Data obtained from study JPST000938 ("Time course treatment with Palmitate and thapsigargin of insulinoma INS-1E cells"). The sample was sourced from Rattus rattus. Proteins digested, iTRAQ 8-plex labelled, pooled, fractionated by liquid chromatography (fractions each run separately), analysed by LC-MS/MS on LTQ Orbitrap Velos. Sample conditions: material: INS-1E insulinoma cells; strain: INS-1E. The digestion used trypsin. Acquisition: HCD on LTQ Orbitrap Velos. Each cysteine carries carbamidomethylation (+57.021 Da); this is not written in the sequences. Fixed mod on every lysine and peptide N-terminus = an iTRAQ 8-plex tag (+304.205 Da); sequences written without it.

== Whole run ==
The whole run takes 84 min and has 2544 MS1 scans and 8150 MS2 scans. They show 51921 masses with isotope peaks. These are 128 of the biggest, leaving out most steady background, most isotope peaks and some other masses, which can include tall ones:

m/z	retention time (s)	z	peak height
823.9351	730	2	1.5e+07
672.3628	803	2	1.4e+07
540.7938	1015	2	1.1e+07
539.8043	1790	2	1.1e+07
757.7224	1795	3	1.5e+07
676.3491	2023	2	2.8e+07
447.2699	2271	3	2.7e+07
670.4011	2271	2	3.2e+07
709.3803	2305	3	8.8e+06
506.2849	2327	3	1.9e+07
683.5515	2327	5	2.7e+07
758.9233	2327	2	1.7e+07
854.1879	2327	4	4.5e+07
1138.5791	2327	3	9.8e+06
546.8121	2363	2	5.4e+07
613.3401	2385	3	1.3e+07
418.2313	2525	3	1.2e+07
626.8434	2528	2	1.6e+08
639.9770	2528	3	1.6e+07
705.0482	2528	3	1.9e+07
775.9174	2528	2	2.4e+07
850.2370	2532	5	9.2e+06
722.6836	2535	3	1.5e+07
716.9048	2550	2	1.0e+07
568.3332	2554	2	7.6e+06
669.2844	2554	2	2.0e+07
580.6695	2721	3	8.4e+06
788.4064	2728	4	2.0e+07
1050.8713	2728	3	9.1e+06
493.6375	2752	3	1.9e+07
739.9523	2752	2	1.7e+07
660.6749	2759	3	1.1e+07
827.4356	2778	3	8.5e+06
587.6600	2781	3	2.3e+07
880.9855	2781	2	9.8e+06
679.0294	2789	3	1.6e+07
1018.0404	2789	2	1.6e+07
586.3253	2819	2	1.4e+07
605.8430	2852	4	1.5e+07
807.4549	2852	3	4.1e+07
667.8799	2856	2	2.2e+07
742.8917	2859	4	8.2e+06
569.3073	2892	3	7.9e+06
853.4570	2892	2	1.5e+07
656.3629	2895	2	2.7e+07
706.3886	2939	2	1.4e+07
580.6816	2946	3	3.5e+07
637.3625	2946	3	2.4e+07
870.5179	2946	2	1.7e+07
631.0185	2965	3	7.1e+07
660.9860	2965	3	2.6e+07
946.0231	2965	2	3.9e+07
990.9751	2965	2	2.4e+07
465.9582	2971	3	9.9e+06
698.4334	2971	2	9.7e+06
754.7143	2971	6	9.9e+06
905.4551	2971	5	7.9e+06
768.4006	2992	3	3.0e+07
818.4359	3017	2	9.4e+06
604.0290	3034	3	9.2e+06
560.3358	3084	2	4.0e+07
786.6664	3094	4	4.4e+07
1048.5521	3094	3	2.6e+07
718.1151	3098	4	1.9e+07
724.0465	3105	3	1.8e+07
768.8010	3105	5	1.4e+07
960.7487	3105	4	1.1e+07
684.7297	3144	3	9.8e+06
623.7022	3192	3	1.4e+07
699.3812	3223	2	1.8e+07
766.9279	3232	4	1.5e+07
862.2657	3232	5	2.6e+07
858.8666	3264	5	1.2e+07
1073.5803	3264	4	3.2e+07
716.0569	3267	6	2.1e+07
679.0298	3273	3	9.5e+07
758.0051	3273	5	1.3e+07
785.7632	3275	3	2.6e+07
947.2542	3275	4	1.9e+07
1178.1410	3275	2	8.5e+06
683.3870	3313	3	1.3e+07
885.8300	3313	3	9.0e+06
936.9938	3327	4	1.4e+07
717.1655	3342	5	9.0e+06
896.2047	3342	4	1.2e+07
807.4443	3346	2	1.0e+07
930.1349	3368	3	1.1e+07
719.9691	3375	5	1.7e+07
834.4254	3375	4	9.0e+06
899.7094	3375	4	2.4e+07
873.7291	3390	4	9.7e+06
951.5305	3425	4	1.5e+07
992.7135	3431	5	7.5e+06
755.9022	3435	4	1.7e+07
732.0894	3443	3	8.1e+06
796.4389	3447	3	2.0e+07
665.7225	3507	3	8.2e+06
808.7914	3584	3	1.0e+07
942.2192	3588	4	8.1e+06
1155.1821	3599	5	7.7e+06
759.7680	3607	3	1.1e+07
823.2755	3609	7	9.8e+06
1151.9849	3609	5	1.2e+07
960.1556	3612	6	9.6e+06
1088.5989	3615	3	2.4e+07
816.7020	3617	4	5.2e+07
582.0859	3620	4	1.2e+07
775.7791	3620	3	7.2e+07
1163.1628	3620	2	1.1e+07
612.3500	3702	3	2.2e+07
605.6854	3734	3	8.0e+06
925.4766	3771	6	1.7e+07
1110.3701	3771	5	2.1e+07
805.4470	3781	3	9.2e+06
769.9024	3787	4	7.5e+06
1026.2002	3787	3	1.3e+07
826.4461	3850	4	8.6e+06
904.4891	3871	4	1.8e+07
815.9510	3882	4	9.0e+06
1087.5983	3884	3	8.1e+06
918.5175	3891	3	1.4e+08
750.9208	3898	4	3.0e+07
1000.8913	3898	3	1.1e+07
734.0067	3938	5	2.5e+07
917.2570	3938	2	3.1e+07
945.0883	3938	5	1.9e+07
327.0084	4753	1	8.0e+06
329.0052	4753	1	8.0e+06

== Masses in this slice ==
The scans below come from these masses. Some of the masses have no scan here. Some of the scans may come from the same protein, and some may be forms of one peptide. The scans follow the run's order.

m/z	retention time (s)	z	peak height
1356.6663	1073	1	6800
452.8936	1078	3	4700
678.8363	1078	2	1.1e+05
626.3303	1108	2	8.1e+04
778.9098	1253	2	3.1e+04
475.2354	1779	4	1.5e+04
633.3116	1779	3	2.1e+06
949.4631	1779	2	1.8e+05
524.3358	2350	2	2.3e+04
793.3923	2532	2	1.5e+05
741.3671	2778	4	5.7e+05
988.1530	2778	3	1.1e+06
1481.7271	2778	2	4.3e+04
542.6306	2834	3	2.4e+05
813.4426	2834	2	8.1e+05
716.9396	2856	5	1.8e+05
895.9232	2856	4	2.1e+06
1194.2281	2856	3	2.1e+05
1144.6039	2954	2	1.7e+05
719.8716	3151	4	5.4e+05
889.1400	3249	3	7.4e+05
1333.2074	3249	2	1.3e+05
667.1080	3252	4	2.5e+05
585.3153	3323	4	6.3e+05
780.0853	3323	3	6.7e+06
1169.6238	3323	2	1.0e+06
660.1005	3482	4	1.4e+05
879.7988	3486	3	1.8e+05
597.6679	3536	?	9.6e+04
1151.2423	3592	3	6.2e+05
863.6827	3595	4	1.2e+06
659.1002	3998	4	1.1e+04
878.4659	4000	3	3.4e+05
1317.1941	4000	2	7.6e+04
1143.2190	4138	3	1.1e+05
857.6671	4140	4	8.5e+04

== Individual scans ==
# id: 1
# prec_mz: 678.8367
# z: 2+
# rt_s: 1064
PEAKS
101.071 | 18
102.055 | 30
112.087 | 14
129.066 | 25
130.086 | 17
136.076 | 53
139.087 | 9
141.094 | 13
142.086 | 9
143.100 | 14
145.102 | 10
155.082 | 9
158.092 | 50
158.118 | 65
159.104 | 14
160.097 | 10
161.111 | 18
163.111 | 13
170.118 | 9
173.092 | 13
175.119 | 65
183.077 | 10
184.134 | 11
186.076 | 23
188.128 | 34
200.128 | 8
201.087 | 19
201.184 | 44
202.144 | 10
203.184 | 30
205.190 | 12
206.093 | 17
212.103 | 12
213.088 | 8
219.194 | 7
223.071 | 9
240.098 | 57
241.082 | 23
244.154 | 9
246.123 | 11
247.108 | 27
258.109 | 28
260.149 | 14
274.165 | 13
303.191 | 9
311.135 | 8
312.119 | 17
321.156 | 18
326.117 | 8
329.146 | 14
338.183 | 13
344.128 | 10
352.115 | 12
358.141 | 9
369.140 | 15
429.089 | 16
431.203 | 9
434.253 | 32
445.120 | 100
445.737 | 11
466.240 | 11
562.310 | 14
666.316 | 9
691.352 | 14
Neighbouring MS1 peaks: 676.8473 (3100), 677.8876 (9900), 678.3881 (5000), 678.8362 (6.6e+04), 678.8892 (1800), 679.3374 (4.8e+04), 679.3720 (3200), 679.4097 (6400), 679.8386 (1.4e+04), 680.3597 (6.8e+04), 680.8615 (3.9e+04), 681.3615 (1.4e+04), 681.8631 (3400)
Identified fragments: 175.119 y1; 338.183 y2; 466.240 y3; 666.316 y5; 434.253 b1; 562.310 b2; 691.352 b3; 158.092 y1-NH3; 321.156 y2-NH3; 311.135 int(QEA-H2O); 329.146 int(QEA); 101.071 immonium Q; 102.055 immonium E; 112.087 immonium R-NH3; 136.076 immonium Y
Peptide: EQEAEQYR, probability 99%
Source protein: GA binding protein transcription factor subunit beta 2 (Gabpb2, D3ZSD3, Rattus norvegicus)

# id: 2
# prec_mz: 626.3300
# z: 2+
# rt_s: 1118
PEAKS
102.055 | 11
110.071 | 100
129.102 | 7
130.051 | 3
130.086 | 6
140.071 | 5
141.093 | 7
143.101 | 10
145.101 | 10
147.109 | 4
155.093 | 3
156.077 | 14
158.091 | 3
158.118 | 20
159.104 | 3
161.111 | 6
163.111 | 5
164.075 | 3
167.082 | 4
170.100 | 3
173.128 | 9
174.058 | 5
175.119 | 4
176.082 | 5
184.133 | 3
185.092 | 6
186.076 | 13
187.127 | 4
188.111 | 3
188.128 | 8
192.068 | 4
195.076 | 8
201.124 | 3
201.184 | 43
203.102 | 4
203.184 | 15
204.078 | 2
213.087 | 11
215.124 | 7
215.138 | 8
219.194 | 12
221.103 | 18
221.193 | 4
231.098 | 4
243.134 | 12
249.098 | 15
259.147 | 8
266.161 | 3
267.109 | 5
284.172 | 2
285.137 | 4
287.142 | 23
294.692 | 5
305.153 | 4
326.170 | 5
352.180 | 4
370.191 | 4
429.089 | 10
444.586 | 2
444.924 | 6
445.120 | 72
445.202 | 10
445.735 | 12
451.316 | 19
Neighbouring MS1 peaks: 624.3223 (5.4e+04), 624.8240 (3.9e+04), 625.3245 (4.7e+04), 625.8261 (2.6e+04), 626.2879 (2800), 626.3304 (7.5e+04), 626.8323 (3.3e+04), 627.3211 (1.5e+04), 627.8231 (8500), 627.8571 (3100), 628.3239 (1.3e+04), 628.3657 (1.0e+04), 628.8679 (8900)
Identified fragments: none made
Peptide: no peptide assigned

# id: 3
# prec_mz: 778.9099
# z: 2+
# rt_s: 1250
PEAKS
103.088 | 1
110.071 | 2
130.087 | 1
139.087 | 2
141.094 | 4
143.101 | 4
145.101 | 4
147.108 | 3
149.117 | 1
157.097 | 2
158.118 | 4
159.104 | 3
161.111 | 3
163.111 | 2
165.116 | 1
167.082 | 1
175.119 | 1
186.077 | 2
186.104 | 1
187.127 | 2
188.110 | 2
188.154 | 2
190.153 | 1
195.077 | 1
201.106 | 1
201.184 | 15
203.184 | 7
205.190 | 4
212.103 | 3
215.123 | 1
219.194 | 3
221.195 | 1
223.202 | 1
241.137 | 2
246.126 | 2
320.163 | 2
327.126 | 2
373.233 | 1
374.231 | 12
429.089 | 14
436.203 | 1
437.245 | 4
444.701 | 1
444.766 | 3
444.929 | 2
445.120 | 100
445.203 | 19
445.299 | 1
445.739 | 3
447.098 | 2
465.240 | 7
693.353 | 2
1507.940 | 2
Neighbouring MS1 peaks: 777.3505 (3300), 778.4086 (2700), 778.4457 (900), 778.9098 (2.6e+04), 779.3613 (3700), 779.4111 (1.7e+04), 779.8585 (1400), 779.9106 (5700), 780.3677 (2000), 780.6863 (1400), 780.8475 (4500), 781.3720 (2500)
Identified fragments: none made
Peptide: unassigned

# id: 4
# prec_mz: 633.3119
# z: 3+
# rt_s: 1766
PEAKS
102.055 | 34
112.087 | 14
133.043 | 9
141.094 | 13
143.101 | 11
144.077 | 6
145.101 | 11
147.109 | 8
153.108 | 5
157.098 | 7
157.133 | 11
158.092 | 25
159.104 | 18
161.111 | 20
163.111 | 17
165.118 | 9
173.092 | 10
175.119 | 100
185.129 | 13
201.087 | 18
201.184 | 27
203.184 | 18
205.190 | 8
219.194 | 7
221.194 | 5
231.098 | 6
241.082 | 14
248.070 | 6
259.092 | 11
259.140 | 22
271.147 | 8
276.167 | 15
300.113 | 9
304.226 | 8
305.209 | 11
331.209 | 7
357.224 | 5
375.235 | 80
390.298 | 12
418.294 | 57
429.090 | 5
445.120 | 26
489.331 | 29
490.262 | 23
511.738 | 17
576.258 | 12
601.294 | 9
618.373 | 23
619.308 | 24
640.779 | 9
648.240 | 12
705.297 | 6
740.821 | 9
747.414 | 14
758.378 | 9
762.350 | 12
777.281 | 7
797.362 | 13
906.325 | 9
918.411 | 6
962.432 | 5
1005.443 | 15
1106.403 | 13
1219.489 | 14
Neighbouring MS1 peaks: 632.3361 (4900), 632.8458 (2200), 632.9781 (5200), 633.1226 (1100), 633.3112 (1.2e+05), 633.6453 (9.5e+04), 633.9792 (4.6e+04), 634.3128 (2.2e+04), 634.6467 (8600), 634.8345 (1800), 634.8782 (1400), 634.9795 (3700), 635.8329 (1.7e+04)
Identified fragments: 175.119 y1; 276.167 y2; 375.235 y3; 490.262 y4; 619.308 y5; 511.738 y8^2; 576.258 y9^2; 640.779 y10^2; 705.297 y11^2; 740.821 y12^2; 418.294 b1; 489.331 b2; 618.373 b3; 747.414 b4; 762.350 b10^2; 158.092 y1-NH3; 259.140 y2-NH3; 357.224 y3-H2O; 601.294 y5-H2O; 758.378 y6-NH3; 918.411 y7-NH3; 1005.443 y8-NH3; 390.298 a1; 173.092 int(AE-CO); 201.087 int(AE); 231.098 int(EE-CO); 241.082 int(EE-H2O); 248.070 int(SC); 259.092 int(EE); 102.055 immonium E; 112.087 immonium R-NH3; 133.043 immonium C(cam); 305.209 tag ion
Peptide: LAEEESCREDVTR, probability 99%
Source protein: Golgi apparatus protein 1 (Glg1, Q62638, Rattus norvegicus)

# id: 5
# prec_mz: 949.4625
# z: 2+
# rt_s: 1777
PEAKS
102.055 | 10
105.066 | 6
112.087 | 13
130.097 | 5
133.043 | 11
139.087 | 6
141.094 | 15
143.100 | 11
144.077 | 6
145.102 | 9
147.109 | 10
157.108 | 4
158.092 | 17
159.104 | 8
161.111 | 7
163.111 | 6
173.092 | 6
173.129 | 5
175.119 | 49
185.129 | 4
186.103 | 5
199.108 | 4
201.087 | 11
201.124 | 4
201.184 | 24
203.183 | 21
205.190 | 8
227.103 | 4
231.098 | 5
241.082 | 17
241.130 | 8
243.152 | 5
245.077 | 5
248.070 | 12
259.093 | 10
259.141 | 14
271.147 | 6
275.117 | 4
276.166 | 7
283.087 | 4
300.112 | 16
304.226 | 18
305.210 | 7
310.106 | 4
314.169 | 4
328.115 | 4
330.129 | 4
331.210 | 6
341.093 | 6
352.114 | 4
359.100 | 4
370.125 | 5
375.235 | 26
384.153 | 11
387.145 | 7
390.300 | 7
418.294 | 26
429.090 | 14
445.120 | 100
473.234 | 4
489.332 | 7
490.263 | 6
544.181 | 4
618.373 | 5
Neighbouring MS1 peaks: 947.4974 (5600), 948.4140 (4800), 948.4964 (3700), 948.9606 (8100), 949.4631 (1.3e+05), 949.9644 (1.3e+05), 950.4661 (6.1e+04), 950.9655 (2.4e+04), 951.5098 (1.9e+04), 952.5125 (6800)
The same neutral mass as scan 4, in a different charge state and at about the same time. The peaks in common include scan 4's b1, b2, b3, y1, y2, y3 and y4.
Identified fragments: 175.119 y1; 276.166 y2; 375.235 y3; 490.263 y4; 418.294 b1; 489.332 b2; 618.373 b3; 157.108 y1-H2O; 158.092 y1-NH3; 259.141 y2-NH3; 473.234 y4-NH3; 390.300 a1; 330.129 int(AEE); 102.055 immonium E; 112.087 immonium R-NH3; 133.043 immonium C(cam); 305.210 tag ion
Peptide: LAEEESCREDVTR, probability 99%
Source protein: Golgi apparatus protein 1 (Glg1, Q62638, Rattus norvegicus)

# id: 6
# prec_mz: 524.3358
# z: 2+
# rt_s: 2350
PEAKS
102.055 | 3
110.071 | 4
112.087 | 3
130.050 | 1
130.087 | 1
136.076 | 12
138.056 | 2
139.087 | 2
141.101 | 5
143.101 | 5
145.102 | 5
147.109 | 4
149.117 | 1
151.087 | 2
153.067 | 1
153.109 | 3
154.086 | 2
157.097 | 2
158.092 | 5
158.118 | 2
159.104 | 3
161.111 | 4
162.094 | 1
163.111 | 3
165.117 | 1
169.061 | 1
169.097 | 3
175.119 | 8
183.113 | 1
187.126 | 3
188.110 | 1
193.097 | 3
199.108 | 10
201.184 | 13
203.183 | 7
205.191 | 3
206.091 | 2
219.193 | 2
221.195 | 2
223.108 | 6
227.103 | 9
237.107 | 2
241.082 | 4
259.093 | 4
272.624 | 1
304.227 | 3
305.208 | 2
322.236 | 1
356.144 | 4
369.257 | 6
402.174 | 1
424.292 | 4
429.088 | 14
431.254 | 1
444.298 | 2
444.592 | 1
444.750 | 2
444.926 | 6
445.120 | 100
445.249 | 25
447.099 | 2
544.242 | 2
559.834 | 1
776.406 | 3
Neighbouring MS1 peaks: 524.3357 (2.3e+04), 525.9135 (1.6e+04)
Identified fragments: none made
Peptide: unknown

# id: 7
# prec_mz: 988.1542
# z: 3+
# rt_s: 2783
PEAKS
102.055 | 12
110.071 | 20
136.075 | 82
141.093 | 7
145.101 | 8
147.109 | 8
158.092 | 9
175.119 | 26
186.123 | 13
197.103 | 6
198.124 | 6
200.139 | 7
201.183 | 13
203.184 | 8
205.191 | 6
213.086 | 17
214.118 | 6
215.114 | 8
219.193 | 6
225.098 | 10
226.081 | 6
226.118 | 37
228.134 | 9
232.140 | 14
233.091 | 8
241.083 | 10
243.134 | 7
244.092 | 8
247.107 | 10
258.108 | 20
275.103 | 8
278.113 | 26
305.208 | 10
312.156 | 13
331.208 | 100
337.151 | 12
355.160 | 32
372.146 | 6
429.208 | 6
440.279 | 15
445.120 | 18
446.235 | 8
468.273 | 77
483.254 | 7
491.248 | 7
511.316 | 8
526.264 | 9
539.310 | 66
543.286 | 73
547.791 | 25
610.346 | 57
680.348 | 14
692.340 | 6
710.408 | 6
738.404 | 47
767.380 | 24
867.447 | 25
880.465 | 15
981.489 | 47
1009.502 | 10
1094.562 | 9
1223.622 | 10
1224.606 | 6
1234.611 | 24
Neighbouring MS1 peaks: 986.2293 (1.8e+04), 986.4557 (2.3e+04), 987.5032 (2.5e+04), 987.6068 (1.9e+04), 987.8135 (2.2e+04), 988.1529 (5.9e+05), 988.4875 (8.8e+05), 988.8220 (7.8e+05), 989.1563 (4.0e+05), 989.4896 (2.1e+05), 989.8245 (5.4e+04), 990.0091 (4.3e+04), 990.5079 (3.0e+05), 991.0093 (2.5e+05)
Identified fragments: 175.119 y1; 232.140 y2; 331.208 y3; 446.235 y4; 543.286 y5; 680.348 y6; 767.380 y7; 880.465 y8; 1009.502 y9; 1234.611 y11; 468.273 b1; 539.310 b2; 610.346 b3; 738.404 b4; 867.447 b5; 981.489 b6; 1094.562 b7; 1223.622 b8; 158.092 y1-NH3; 215.114 y2-NH3; 429.208 y4-NH3; 526.264 y5-NH3; 440.279 a1; 511.316 a2; 710.408 a4; 186.123 int(NV-CO); 197.103 int(SH-CO); 198.124 int(PQ-CO); 200.139 int(NL-CO); 213.086 int(PD); 214.118 int(NV); 225.098 int(SH); 226.081 int(EN-H2O); 226.118 int(PQ); 228.134 int(NL); 243.134 int(LE); 244.092 int(EN); 258.108 int(QE); 278.113 int(YN); 312.156 int(PDV); 337.151 int(EPQ-H2O); 355.160 int(EPQ); 372.146 int(QEN); 692.340 int(PQEISH); 102.055 immonium E; 110.071 immonium H; 136.075 immonium Y; 305.208 tag ion; 1224.606 b8 M+1
Peptide: YAAQENLEYNVEPQEISHPDVGR, probability 99%
Source protein: F-box only protein 21 (Predicted) (Fbxo21, A6J1M6, Rattus norvegicus)

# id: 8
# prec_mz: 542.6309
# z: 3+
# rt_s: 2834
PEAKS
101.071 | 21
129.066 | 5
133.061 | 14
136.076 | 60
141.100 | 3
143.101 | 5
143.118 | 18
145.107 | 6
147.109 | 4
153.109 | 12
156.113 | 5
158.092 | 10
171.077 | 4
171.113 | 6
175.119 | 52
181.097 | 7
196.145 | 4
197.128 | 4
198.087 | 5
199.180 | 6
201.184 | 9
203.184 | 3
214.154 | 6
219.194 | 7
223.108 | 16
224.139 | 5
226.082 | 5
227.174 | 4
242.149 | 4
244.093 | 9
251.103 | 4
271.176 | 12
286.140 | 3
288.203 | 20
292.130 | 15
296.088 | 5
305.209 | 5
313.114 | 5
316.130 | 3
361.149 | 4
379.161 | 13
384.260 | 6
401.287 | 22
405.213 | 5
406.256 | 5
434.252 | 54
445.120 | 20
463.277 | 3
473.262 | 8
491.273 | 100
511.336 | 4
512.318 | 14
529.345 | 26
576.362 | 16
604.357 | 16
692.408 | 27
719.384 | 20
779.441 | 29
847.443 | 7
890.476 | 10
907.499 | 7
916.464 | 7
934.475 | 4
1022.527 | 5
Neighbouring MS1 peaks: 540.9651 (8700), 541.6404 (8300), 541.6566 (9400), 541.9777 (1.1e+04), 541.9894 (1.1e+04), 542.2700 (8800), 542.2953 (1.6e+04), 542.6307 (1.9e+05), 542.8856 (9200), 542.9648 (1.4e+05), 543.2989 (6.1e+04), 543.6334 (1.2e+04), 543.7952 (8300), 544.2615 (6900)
Identified fragments: 175.119 y1; 288.203 y2; 401.287 y3; 529.345 y4; 692.408 y5; 779.441 y6; 907.499 y7; 1022.527 y8; 434.252 b1; 491.273 b2; 604.357 b3; 719.384 b4; 847.443 b5; 934.475 b6; 158.092 y1-NH3; 271.176 y2-NH3; 384.260 y3-NH3; 511.336 y4-H2O; 512.318 y4-NH3; 890.476 y7-NH3; 473.262 b2-H2O; 916.464 b6-H2O; 406.256 a1; 463.277 a2; 576.362 a3; 143.118 int(GI-CO); 171.113 int(GI); 199.180 int(LL-CO); 214.154 int(QL-CO); 223.108 int(SY-CO); 227.174 int(LL); 242.149 int(QL); 244.093 int(DQ); 251.103 int(SY); 286.140 int(GID); 292.130 int(YQ); 361.149 int(QSY-H2O); 379.161 int(QSY); 405.213 int(YQL); 101.071 immonium Q; 136.076 immonium Y; 305.209 tag ion
Peptide: EGIDQSYQLLR, probability 99%
Source protein: F-box only protein 21 (Predicted) (Fbxo21, A6J1M6, Rattus norvegicus)

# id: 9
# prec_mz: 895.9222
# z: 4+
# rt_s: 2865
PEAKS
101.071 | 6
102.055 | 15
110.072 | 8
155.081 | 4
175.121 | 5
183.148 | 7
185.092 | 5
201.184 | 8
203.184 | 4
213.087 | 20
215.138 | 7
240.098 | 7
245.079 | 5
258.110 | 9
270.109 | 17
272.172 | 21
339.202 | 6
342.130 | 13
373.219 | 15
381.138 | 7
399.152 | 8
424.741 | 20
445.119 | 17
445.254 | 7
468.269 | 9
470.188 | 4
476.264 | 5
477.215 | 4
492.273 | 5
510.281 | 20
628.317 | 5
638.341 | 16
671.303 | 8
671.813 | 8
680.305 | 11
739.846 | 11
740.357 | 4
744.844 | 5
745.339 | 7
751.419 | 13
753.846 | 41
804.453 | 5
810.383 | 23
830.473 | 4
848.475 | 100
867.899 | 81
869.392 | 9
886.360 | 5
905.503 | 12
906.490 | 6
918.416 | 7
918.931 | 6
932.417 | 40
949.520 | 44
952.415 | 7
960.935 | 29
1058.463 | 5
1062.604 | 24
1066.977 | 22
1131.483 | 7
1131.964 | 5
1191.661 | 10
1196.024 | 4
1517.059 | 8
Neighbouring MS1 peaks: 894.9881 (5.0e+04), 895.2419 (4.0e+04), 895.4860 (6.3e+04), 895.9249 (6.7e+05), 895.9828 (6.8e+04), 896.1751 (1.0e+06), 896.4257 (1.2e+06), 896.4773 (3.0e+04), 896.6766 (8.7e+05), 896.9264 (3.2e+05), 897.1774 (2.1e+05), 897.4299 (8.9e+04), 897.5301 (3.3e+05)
Identified fragments: 175.121 y1; 272.172 y2; 373.219 y3; 510.281 y4; 638.341 y5; 751.419 y6; 848.475 y7; 424.741 y7^2; 949.520 y8; 1062.604 y9; 1191.661 y10; 468.269 b1; 628.317 b2; 680.305 b8^2; 753.846 b9^2; 810.383 b10^2; 867.899 b11^2; 932.417 b12^2; 960.935 b13^2; 1066.977 b15^2; 1131.483 b16^2; 492.273 y4-H2O; 830.473 y7-H2O; 671.303 b8-H2O^2; 671.813 b8-NH3^2; 744.844 b9-H2O^2; 745.339 b9-NH3^2; 952.415 b13-NH3^2; 1058.463 b15-NH3^2; 155.081 int(GP); 185.092 int(PD-CO); 213.087 int(PD); 215.138 int(IT); 240.098 int(EQ-H2O); 245.079 int(DE); 258.110 int(EQ); 270.109 int(GPD); 339.202 int(PLQ); 342.130 int(PDE); 399.152 int(DEGP); 470.188 int(PDEQ); 476.264 int(PLQH); 101.071 immonium Q; 102.055 immonium E; 110.072 immonium H
Peptide: YCEERESTFLDEGPDEQEITPLQHTPR, probability 99%
Source protein: Microtubule-associated protein 1A (Map1a, P34926, Rattus norvegicus)

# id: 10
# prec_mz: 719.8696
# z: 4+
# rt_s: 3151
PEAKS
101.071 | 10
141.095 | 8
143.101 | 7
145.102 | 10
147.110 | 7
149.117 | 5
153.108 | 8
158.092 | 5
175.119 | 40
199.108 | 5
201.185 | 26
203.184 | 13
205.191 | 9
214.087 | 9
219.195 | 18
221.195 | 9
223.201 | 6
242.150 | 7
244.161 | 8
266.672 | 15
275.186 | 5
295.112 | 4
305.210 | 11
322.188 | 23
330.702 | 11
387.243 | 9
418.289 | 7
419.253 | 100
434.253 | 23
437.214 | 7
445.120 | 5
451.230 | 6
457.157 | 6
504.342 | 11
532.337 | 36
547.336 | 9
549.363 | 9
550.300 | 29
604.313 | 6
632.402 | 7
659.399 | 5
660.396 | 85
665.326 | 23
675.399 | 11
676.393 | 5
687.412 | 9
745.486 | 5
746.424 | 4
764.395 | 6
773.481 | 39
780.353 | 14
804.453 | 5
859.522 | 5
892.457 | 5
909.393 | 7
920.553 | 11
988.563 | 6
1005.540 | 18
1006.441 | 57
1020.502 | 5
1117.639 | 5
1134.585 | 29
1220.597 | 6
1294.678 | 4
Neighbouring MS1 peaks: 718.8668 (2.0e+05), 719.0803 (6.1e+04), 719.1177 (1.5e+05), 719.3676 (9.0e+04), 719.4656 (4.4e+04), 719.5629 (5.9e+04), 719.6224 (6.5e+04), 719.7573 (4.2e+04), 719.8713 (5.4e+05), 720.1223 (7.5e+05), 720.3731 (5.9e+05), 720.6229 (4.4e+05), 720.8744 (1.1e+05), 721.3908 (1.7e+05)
Identified fragments: 175.119 y1; 437.214 y3; 550.300 y4; 665.326 y5; 780.353 y6; 909.393 y7; 1006.441 y8; 419.253 b1; 532.337 b2; 660.396 b3; 773.481 b4; 920.553 b5; 158.092 y1-NH3; 504.342 a2; 632.402 a3; 745.486 a4; 242.150 int(LQ); 295.112 int(FM(ox)); 457.157 int(PEDD); 675.399 int(NKQ); 676.393 int(ENK); 804.453 int(ENKQ); 101.071 immonium Q; 305.210 tag ion
Peptide: NLQLFM(ox)ENKQPEDDLFDR, probability 99%
Source protein: DNA topoisomerase 1 (Top1, Q9WUL0, Rattus norvegicus)

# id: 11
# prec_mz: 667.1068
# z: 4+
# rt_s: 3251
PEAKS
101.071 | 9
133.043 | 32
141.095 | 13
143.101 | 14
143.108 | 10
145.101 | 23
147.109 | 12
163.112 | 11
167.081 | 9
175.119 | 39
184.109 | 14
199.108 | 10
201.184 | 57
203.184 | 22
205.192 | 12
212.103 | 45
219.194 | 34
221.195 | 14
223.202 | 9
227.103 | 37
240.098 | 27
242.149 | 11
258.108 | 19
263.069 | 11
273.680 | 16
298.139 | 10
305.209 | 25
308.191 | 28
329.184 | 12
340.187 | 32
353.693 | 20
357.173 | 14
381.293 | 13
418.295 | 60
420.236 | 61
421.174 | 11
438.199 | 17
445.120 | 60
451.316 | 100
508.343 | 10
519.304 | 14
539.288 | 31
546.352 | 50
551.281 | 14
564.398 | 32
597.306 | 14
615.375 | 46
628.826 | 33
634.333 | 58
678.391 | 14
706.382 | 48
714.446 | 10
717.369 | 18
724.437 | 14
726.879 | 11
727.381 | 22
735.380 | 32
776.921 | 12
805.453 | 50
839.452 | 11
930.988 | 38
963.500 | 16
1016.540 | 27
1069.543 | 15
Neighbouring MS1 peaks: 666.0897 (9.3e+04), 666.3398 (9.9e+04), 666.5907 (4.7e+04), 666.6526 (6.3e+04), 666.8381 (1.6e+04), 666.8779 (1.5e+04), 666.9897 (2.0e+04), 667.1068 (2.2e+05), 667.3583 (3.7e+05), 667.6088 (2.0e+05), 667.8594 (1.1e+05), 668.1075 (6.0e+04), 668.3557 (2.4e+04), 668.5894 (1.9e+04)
Identified fragments: 451.316 y1; 564.398 y2; 724.437 y3; 839.452 y4; 420.236 y4^2; 1069.543 y6; 776.921 y10^2; 930.988 y13^2; 418.295 b1; 546.352 b2; 706.382 b3; 805.453 b4; 1016.540 b6; 678.391 a3; 340.187 int(PEL); 438.199 int(PNPE); 551.281 int(PNPEL); 101.071 immonium Q; 133.043 immonium C(cam); 305.209 tag ion
Peptide: LQCVPNPELLQTEDCLK, probability 99%
Source protein: Protein VAC14 homolog (Vac14, Q80W92, Rattus norvegicus)

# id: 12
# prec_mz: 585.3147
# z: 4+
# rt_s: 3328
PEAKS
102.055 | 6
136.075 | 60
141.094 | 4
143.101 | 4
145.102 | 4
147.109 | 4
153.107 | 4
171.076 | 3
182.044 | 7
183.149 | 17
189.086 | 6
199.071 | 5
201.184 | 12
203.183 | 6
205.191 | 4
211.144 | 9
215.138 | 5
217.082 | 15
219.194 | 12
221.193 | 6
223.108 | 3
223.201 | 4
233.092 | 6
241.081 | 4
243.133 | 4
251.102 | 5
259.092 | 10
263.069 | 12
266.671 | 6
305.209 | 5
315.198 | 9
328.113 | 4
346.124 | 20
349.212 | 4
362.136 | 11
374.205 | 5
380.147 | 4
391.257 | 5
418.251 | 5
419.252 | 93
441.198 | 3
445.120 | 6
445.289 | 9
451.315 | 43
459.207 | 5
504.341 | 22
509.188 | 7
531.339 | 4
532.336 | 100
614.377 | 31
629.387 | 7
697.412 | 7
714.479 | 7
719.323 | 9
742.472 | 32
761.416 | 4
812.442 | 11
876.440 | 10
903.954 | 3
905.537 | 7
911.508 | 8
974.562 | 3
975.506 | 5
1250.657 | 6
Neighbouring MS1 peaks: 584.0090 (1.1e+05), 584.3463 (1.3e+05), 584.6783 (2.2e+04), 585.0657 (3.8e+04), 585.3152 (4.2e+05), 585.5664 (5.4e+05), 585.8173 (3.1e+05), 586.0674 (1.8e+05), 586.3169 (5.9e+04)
Identified fragments: 451.315 y1; 614.377 y2; 761.416 y3; 876.440 y4; 975.506 y5; 903.954 y12^2; 419.252 b1; 532.336 b2; 629.387 b3; 742.472 b4; 905.537 b5; 1250.657 b8; 697.412 y3-CH4SO; 812.442 y4-CH4SO; 911.508 y5-CH4SO; 974.562 b6-H2O; 391.257 a1; 504.341 a2; 714.479 a4; 183.149 int(LP-CO); 189.086 int(SE-CO); 199.071 int(SE-H2O); 211.144 int(LP); 215.138 int(EI-CO); 217.082 int(SE); 223.108 int(YS-CO); 233.092 int(YS-H2O); 241.081 int(EE-H2O); 243.133 int(EI); 251.102 int(YS); 259.092 int(EE); 263.069 int(DM(ox)); 328.113 int(SEE-H2O); 346.124 int(SEE); 362.136 int(VDM(ox)); 374.205 int(PIY); 380.147 int(YSE); 459.207 int(SEEI); 509.188 int(YSEE); 719.323 int(PIYSEE); 102.055 immonium E; 136.075 immonium Y; 305.209 tag ion
Peptide: NLPIYSEEIVDM(ox)YK, probability 99%
Source protein: Myosin-9 (Myh9, Q62812, Rattus norvegicus)

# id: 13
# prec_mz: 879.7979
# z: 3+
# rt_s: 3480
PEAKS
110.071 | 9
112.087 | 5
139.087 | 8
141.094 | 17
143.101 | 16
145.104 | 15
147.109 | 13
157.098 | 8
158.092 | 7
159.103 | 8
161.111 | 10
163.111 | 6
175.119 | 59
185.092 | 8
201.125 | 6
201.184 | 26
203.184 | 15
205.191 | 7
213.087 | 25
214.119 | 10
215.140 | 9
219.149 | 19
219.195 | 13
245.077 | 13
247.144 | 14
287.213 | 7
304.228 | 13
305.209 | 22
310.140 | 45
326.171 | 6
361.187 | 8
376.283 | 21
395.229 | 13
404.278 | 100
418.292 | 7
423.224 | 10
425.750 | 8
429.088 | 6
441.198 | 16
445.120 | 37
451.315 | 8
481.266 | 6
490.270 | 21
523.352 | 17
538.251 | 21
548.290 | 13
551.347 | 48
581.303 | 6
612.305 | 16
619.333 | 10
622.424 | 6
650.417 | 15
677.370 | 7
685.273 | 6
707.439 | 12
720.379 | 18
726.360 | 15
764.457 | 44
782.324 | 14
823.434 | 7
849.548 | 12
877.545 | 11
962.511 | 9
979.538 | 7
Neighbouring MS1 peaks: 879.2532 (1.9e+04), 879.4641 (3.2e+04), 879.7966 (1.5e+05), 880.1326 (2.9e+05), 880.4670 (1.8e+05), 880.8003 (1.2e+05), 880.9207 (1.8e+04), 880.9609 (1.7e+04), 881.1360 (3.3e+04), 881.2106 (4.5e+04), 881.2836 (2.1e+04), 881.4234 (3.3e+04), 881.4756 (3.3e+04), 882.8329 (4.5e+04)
Identified fragments: 175.119 y1; 425.750 y7^2; 979.538 y8; 490.270 y8^2; 612.305 y10^2; 726.360 y12^2; 404.278 b1; 551.347 b2; 650.417 b3; 707.439 b4; 764.457 b5; 877.545 b6; 158.092 y1-NH3; 548.290 y4-NH3; 619.333 y5-NH3; 720.379 y6-NH3; 962.511 y8-NH3; 481.266 y8-H2O^2; 376.283 a1; 523.352 a2; 622.424 a3; 849.548 a6; 157.098 int(VG); 185.092 int(PD-CO); 213.087 int(PD); 214.119 int(VGG); 215.140 int(IT); 219.149 int(FV-CO); 245.077 int(DE); 247.144 int(FV); 310.140 int(PPD); 326.171 int(PDI); 361.187 int(FVGG); 423.224 int(LPPD); 441.198 int(PDID); 538.251 int(PPDID); 685.273 int(PDIDED); 112.087 immonium R-NH3; 305.209 tag ion
Peptide: VFVGGLPPDIDEDEITASFRR, probability 99%
Source protein: Cytoplasmic polyadenylation element binding protein 4 (Cpeb4, A0A0G2K3Y6, Rattus norvegicus)

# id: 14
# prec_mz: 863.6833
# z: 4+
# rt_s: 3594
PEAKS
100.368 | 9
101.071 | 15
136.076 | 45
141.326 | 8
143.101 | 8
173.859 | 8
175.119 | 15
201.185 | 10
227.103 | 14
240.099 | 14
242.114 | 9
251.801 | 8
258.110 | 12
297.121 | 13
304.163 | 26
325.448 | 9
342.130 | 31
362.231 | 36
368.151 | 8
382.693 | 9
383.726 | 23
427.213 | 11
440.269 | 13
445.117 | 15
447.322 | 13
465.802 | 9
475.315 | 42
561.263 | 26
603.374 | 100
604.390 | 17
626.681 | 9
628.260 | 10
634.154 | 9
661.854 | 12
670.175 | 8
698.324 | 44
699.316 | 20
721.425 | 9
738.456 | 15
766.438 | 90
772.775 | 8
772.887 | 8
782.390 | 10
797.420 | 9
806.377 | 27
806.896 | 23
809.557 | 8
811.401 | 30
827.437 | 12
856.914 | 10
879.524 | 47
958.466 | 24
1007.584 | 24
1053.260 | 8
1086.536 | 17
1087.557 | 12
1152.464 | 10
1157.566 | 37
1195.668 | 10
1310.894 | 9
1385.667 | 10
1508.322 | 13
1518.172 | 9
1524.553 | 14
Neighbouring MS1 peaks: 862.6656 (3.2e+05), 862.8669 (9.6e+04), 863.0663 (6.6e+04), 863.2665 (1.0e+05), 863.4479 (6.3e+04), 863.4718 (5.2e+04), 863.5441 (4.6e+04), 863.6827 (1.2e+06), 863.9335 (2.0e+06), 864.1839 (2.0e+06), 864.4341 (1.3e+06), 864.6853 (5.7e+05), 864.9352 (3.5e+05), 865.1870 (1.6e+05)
Identified fragments: 175.119 y1; 304.163 y2; 561.263 y4; 698.324 y5; 811.401 y6; 958.466 y7; 1086.536 y8; 1157.566 y9; 1385.667 y11; 806.377 y13^2; 856.914 y14^2; 362.231 b1; 475.315 b2; 603.374 b3; 766.438 b4; 879.524 b5; 1007.584 b6; 447.322 a2; 227.103 int(PE); 240.099 int(QE-H2O); 258.110 int(QE); 342.130 int(PED); 101.071 immonium Q; 136.076 immonium Y; 699.316 y5 M+1; 1087.557 y8 M+1
Peptide: GIQYLQEQGM(ox)LGTTPEDIAQFLHQEER, probability 99%
Source protein: Brefeldin A-inhibited guanine nucleotide-exchange protein 1 (Arfgef1, D4A631, Rattus norvegicus)

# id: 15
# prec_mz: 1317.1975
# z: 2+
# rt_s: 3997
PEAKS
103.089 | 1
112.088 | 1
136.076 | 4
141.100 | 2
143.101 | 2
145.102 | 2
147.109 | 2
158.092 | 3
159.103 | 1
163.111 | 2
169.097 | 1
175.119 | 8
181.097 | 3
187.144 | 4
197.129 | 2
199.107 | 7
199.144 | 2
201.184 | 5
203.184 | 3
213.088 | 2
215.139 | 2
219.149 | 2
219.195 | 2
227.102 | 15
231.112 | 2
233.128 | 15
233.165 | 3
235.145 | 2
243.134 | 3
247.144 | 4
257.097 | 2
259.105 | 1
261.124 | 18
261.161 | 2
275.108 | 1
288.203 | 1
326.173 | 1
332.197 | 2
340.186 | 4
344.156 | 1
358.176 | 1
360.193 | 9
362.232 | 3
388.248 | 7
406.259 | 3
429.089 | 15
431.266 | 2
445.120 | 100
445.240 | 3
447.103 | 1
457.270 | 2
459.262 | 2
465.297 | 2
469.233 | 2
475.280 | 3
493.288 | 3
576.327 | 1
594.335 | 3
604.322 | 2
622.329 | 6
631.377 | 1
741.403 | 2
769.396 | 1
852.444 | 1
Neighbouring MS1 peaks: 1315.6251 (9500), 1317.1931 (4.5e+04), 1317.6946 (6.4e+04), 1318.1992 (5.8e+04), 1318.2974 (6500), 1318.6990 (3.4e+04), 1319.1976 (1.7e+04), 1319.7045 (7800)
Identified fragments: 175.119 y1; 288.203 y2; 631.377 y5; 406.259 b1; 493.288 b2; 622.329 b3; 769.396 b4; 158.092 y1-NH3; 475.280 b2-H2O; 604.322 b3-H2O; 852.444 b5-CH4SO; 465.297 a2; 594.335 a3; 741.403 a4; 112.088 immonium R-NH3; 136.076 immonium Y
Peptide: TSEFM(ox)PYVVFIAAPELETLR, probability 90%
Source protein: Protein associated with LIN7 2, MAGUK p55 family member (Pals2, B5DFE0, Rattus norvegicus)

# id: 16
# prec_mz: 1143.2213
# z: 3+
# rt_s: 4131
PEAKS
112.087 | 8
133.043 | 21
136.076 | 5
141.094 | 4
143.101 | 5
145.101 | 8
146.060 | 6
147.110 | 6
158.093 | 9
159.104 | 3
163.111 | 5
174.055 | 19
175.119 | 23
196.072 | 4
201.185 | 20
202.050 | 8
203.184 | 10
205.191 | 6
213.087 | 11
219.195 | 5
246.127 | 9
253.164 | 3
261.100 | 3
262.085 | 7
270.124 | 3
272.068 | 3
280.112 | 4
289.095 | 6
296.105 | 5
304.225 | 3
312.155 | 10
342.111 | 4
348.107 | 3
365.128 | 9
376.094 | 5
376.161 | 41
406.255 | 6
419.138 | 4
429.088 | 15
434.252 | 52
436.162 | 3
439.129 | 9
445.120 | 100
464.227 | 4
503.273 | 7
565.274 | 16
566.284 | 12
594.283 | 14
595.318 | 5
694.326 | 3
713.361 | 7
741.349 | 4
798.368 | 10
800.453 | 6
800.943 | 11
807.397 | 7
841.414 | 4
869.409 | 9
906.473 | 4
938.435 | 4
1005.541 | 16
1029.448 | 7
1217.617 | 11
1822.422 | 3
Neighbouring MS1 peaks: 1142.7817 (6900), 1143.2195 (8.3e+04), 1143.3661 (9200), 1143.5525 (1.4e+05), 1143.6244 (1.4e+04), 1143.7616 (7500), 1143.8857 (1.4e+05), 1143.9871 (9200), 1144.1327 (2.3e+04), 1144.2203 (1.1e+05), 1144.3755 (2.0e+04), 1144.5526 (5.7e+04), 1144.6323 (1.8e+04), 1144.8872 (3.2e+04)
Identified fragments: 175.119 y1; 464.227 y3; 565.274 y4; 694.326 y5; 807.397 y6; 906.473 y7; 1005.541 y8; 503.273 y8^2; 1217.617 y10; 800.453 y13^2; 434.252 b1; 594.283 b2; 741.349 b3; 798.368 b4; 869.409 b5; 1029.448 b6; 158.093 y1-NH3; 376.161 y2-NH3; 406.255 a1; 566.284 a2; 713.361 a3; 841.414 a5; 213.087 int(PD); 262.085 int(TC); 289.095 int(GAC); 312.155 int(PDV); 365.128 int(CFG); 436.162 int(CFGA); 439.129 int(CYD); 112.087 immonium R-NH3; 133.043 immonium C(cam); 136.076 immonium Y; 800.943 y13^2 M+1
Peptide: ECFGACLFTCYDLLRPDVVLETAW(diox)R, probability 90%
Source protein: Clathrin heavy chain 1 (Cltc, P11442, Rattus norvegicus)

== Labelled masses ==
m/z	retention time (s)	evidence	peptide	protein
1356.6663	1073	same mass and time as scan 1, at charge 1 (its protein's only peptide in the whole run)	EQEAEQYR	Gabpb2 (rests on one peptide)
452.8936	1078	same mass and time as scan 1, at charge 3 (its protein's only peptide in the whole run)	EQEAEQYR	Gabpb2 (rests on one peptide)
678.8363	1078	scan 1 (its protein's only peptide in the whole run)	EQEAEQYR	Gabpb2 (rests on one peptide)
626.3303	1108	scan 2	unknown	-
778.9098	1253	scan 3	unknown	-
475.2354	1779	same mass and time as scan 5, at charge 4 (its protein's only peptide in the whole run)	LAEEESCREDVTR	Glg1 (rests on one peptide)
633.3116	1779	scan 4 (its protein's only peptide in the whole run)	LAEEESCREDVTR	Glg1 (rests on one peptide)
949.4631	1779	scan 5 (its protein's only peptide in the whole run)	LAEEESCREDVTR	Glg1 (rests on one peptide)
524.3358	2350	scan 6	unknown	-
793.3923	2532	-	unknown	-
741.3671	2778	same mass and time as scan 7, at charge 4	YAAQENLEYNVEPQEISHPDVGR	Fbxo21
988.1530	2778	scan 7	YAAQENLEYNVEPQEISHPDVGR	Fbxo21
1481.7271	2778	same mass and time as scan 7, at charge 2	YAAQENLEYNVEPQEISHPDVGR	Fbxo21
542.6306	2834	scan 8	EGIDQSYQLLR	Fbxo21
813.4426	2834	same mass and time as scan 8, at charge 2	EGIDQSYQLLR	Fbxo21
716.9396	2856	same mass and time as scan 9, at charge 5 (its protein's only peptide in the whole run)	YCEERESTFLDEGPDEQEITPLQHTPR	Map1a (rests on one peptide)
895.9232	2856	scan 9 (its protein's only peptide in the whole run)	YCEERESTFLDEGPDEQEITPLQHTPR	Map1a (rests on one peptide)
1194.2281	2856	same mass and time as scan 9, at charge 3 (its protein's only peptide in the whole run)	YCEERESTFLDEGPDEQEITPLQHTPR	Map1a (rests on one peptide)
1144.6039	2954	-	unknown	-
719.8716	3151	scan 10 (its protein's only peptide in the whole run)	NLQLFM(ox)ENKQPEDDLFDR	Top1 (rests on one peptide)
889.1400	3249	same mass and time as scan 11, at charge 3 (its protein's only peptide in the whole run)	LQCVPNPELLQTEDCLK	Vac14 (rests on one peptide)
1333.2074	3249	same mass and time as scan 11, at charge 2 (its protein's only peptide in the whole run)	LQCVPNPELLQTEDCLK	Vac14 (rests on one peptide)
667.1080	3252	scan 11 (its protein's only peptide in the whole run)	LQCVPNPELLQTEDCLK	Vac14 (rests on one peptide)
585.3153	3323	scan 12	NLPIYSEEIVDM(ox)YK	Myh9
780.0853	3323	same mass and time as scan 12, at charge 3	NLPIYSEEIVDM(ox)YK	Myh9
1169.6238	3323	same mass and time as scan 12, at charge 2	NLPIYSEEIVDM(ox)YK	Myh9
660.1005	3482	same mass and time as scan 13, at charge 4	VFVGGLPPDIDEDEITASFRR	Cpeb4
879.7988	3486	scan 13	VFVGGLPPDIDEDEITASFRR	Cpeb4
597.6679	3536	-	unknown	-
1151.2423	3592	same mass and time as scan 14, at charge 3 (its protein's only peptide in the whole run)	GIQYLQEQGM(ox)LGTTPEDIAQFLHQEER	Arfgef1 (rests on one peptide)
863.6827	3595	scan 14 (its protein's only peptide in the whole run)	GIQYLQEQGM(ox)LGTTPEDIAQFLHQEER	Arfgef1 (rests on one peptide)
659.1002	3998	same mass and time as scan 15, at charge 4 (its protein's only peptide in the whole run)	TSEFM(ox)PYVVFIAAPELETLR	Pals2 (rests on one peptide)
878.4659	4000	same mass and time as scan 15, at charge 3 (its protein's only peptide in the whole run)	TSEFM(ox)PYVVFIAAPELETLR	Pals2 (rests on one peptide)
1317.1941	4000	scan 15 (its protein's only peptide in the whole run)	TSEFM(ox)PYVVFIAAPELETLR	Pals2 (rests on one peptide)
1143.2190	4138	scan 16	ECFGACLFTCYDLLRPDVVLETAW(diox)R	Cltc
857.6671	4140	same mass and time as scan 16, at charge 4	ECFGACLFTCYDLLRPDVVLETAW(diox)R	Cltc

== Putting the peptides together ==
- Scans 7 and 8: 2 peptides of F-box only protein 21 (Predicted) (Fbxo21, A6J1M6, Rattus norvegicus). These scans cover residues 411-421 and 567-589 of its 632 residues.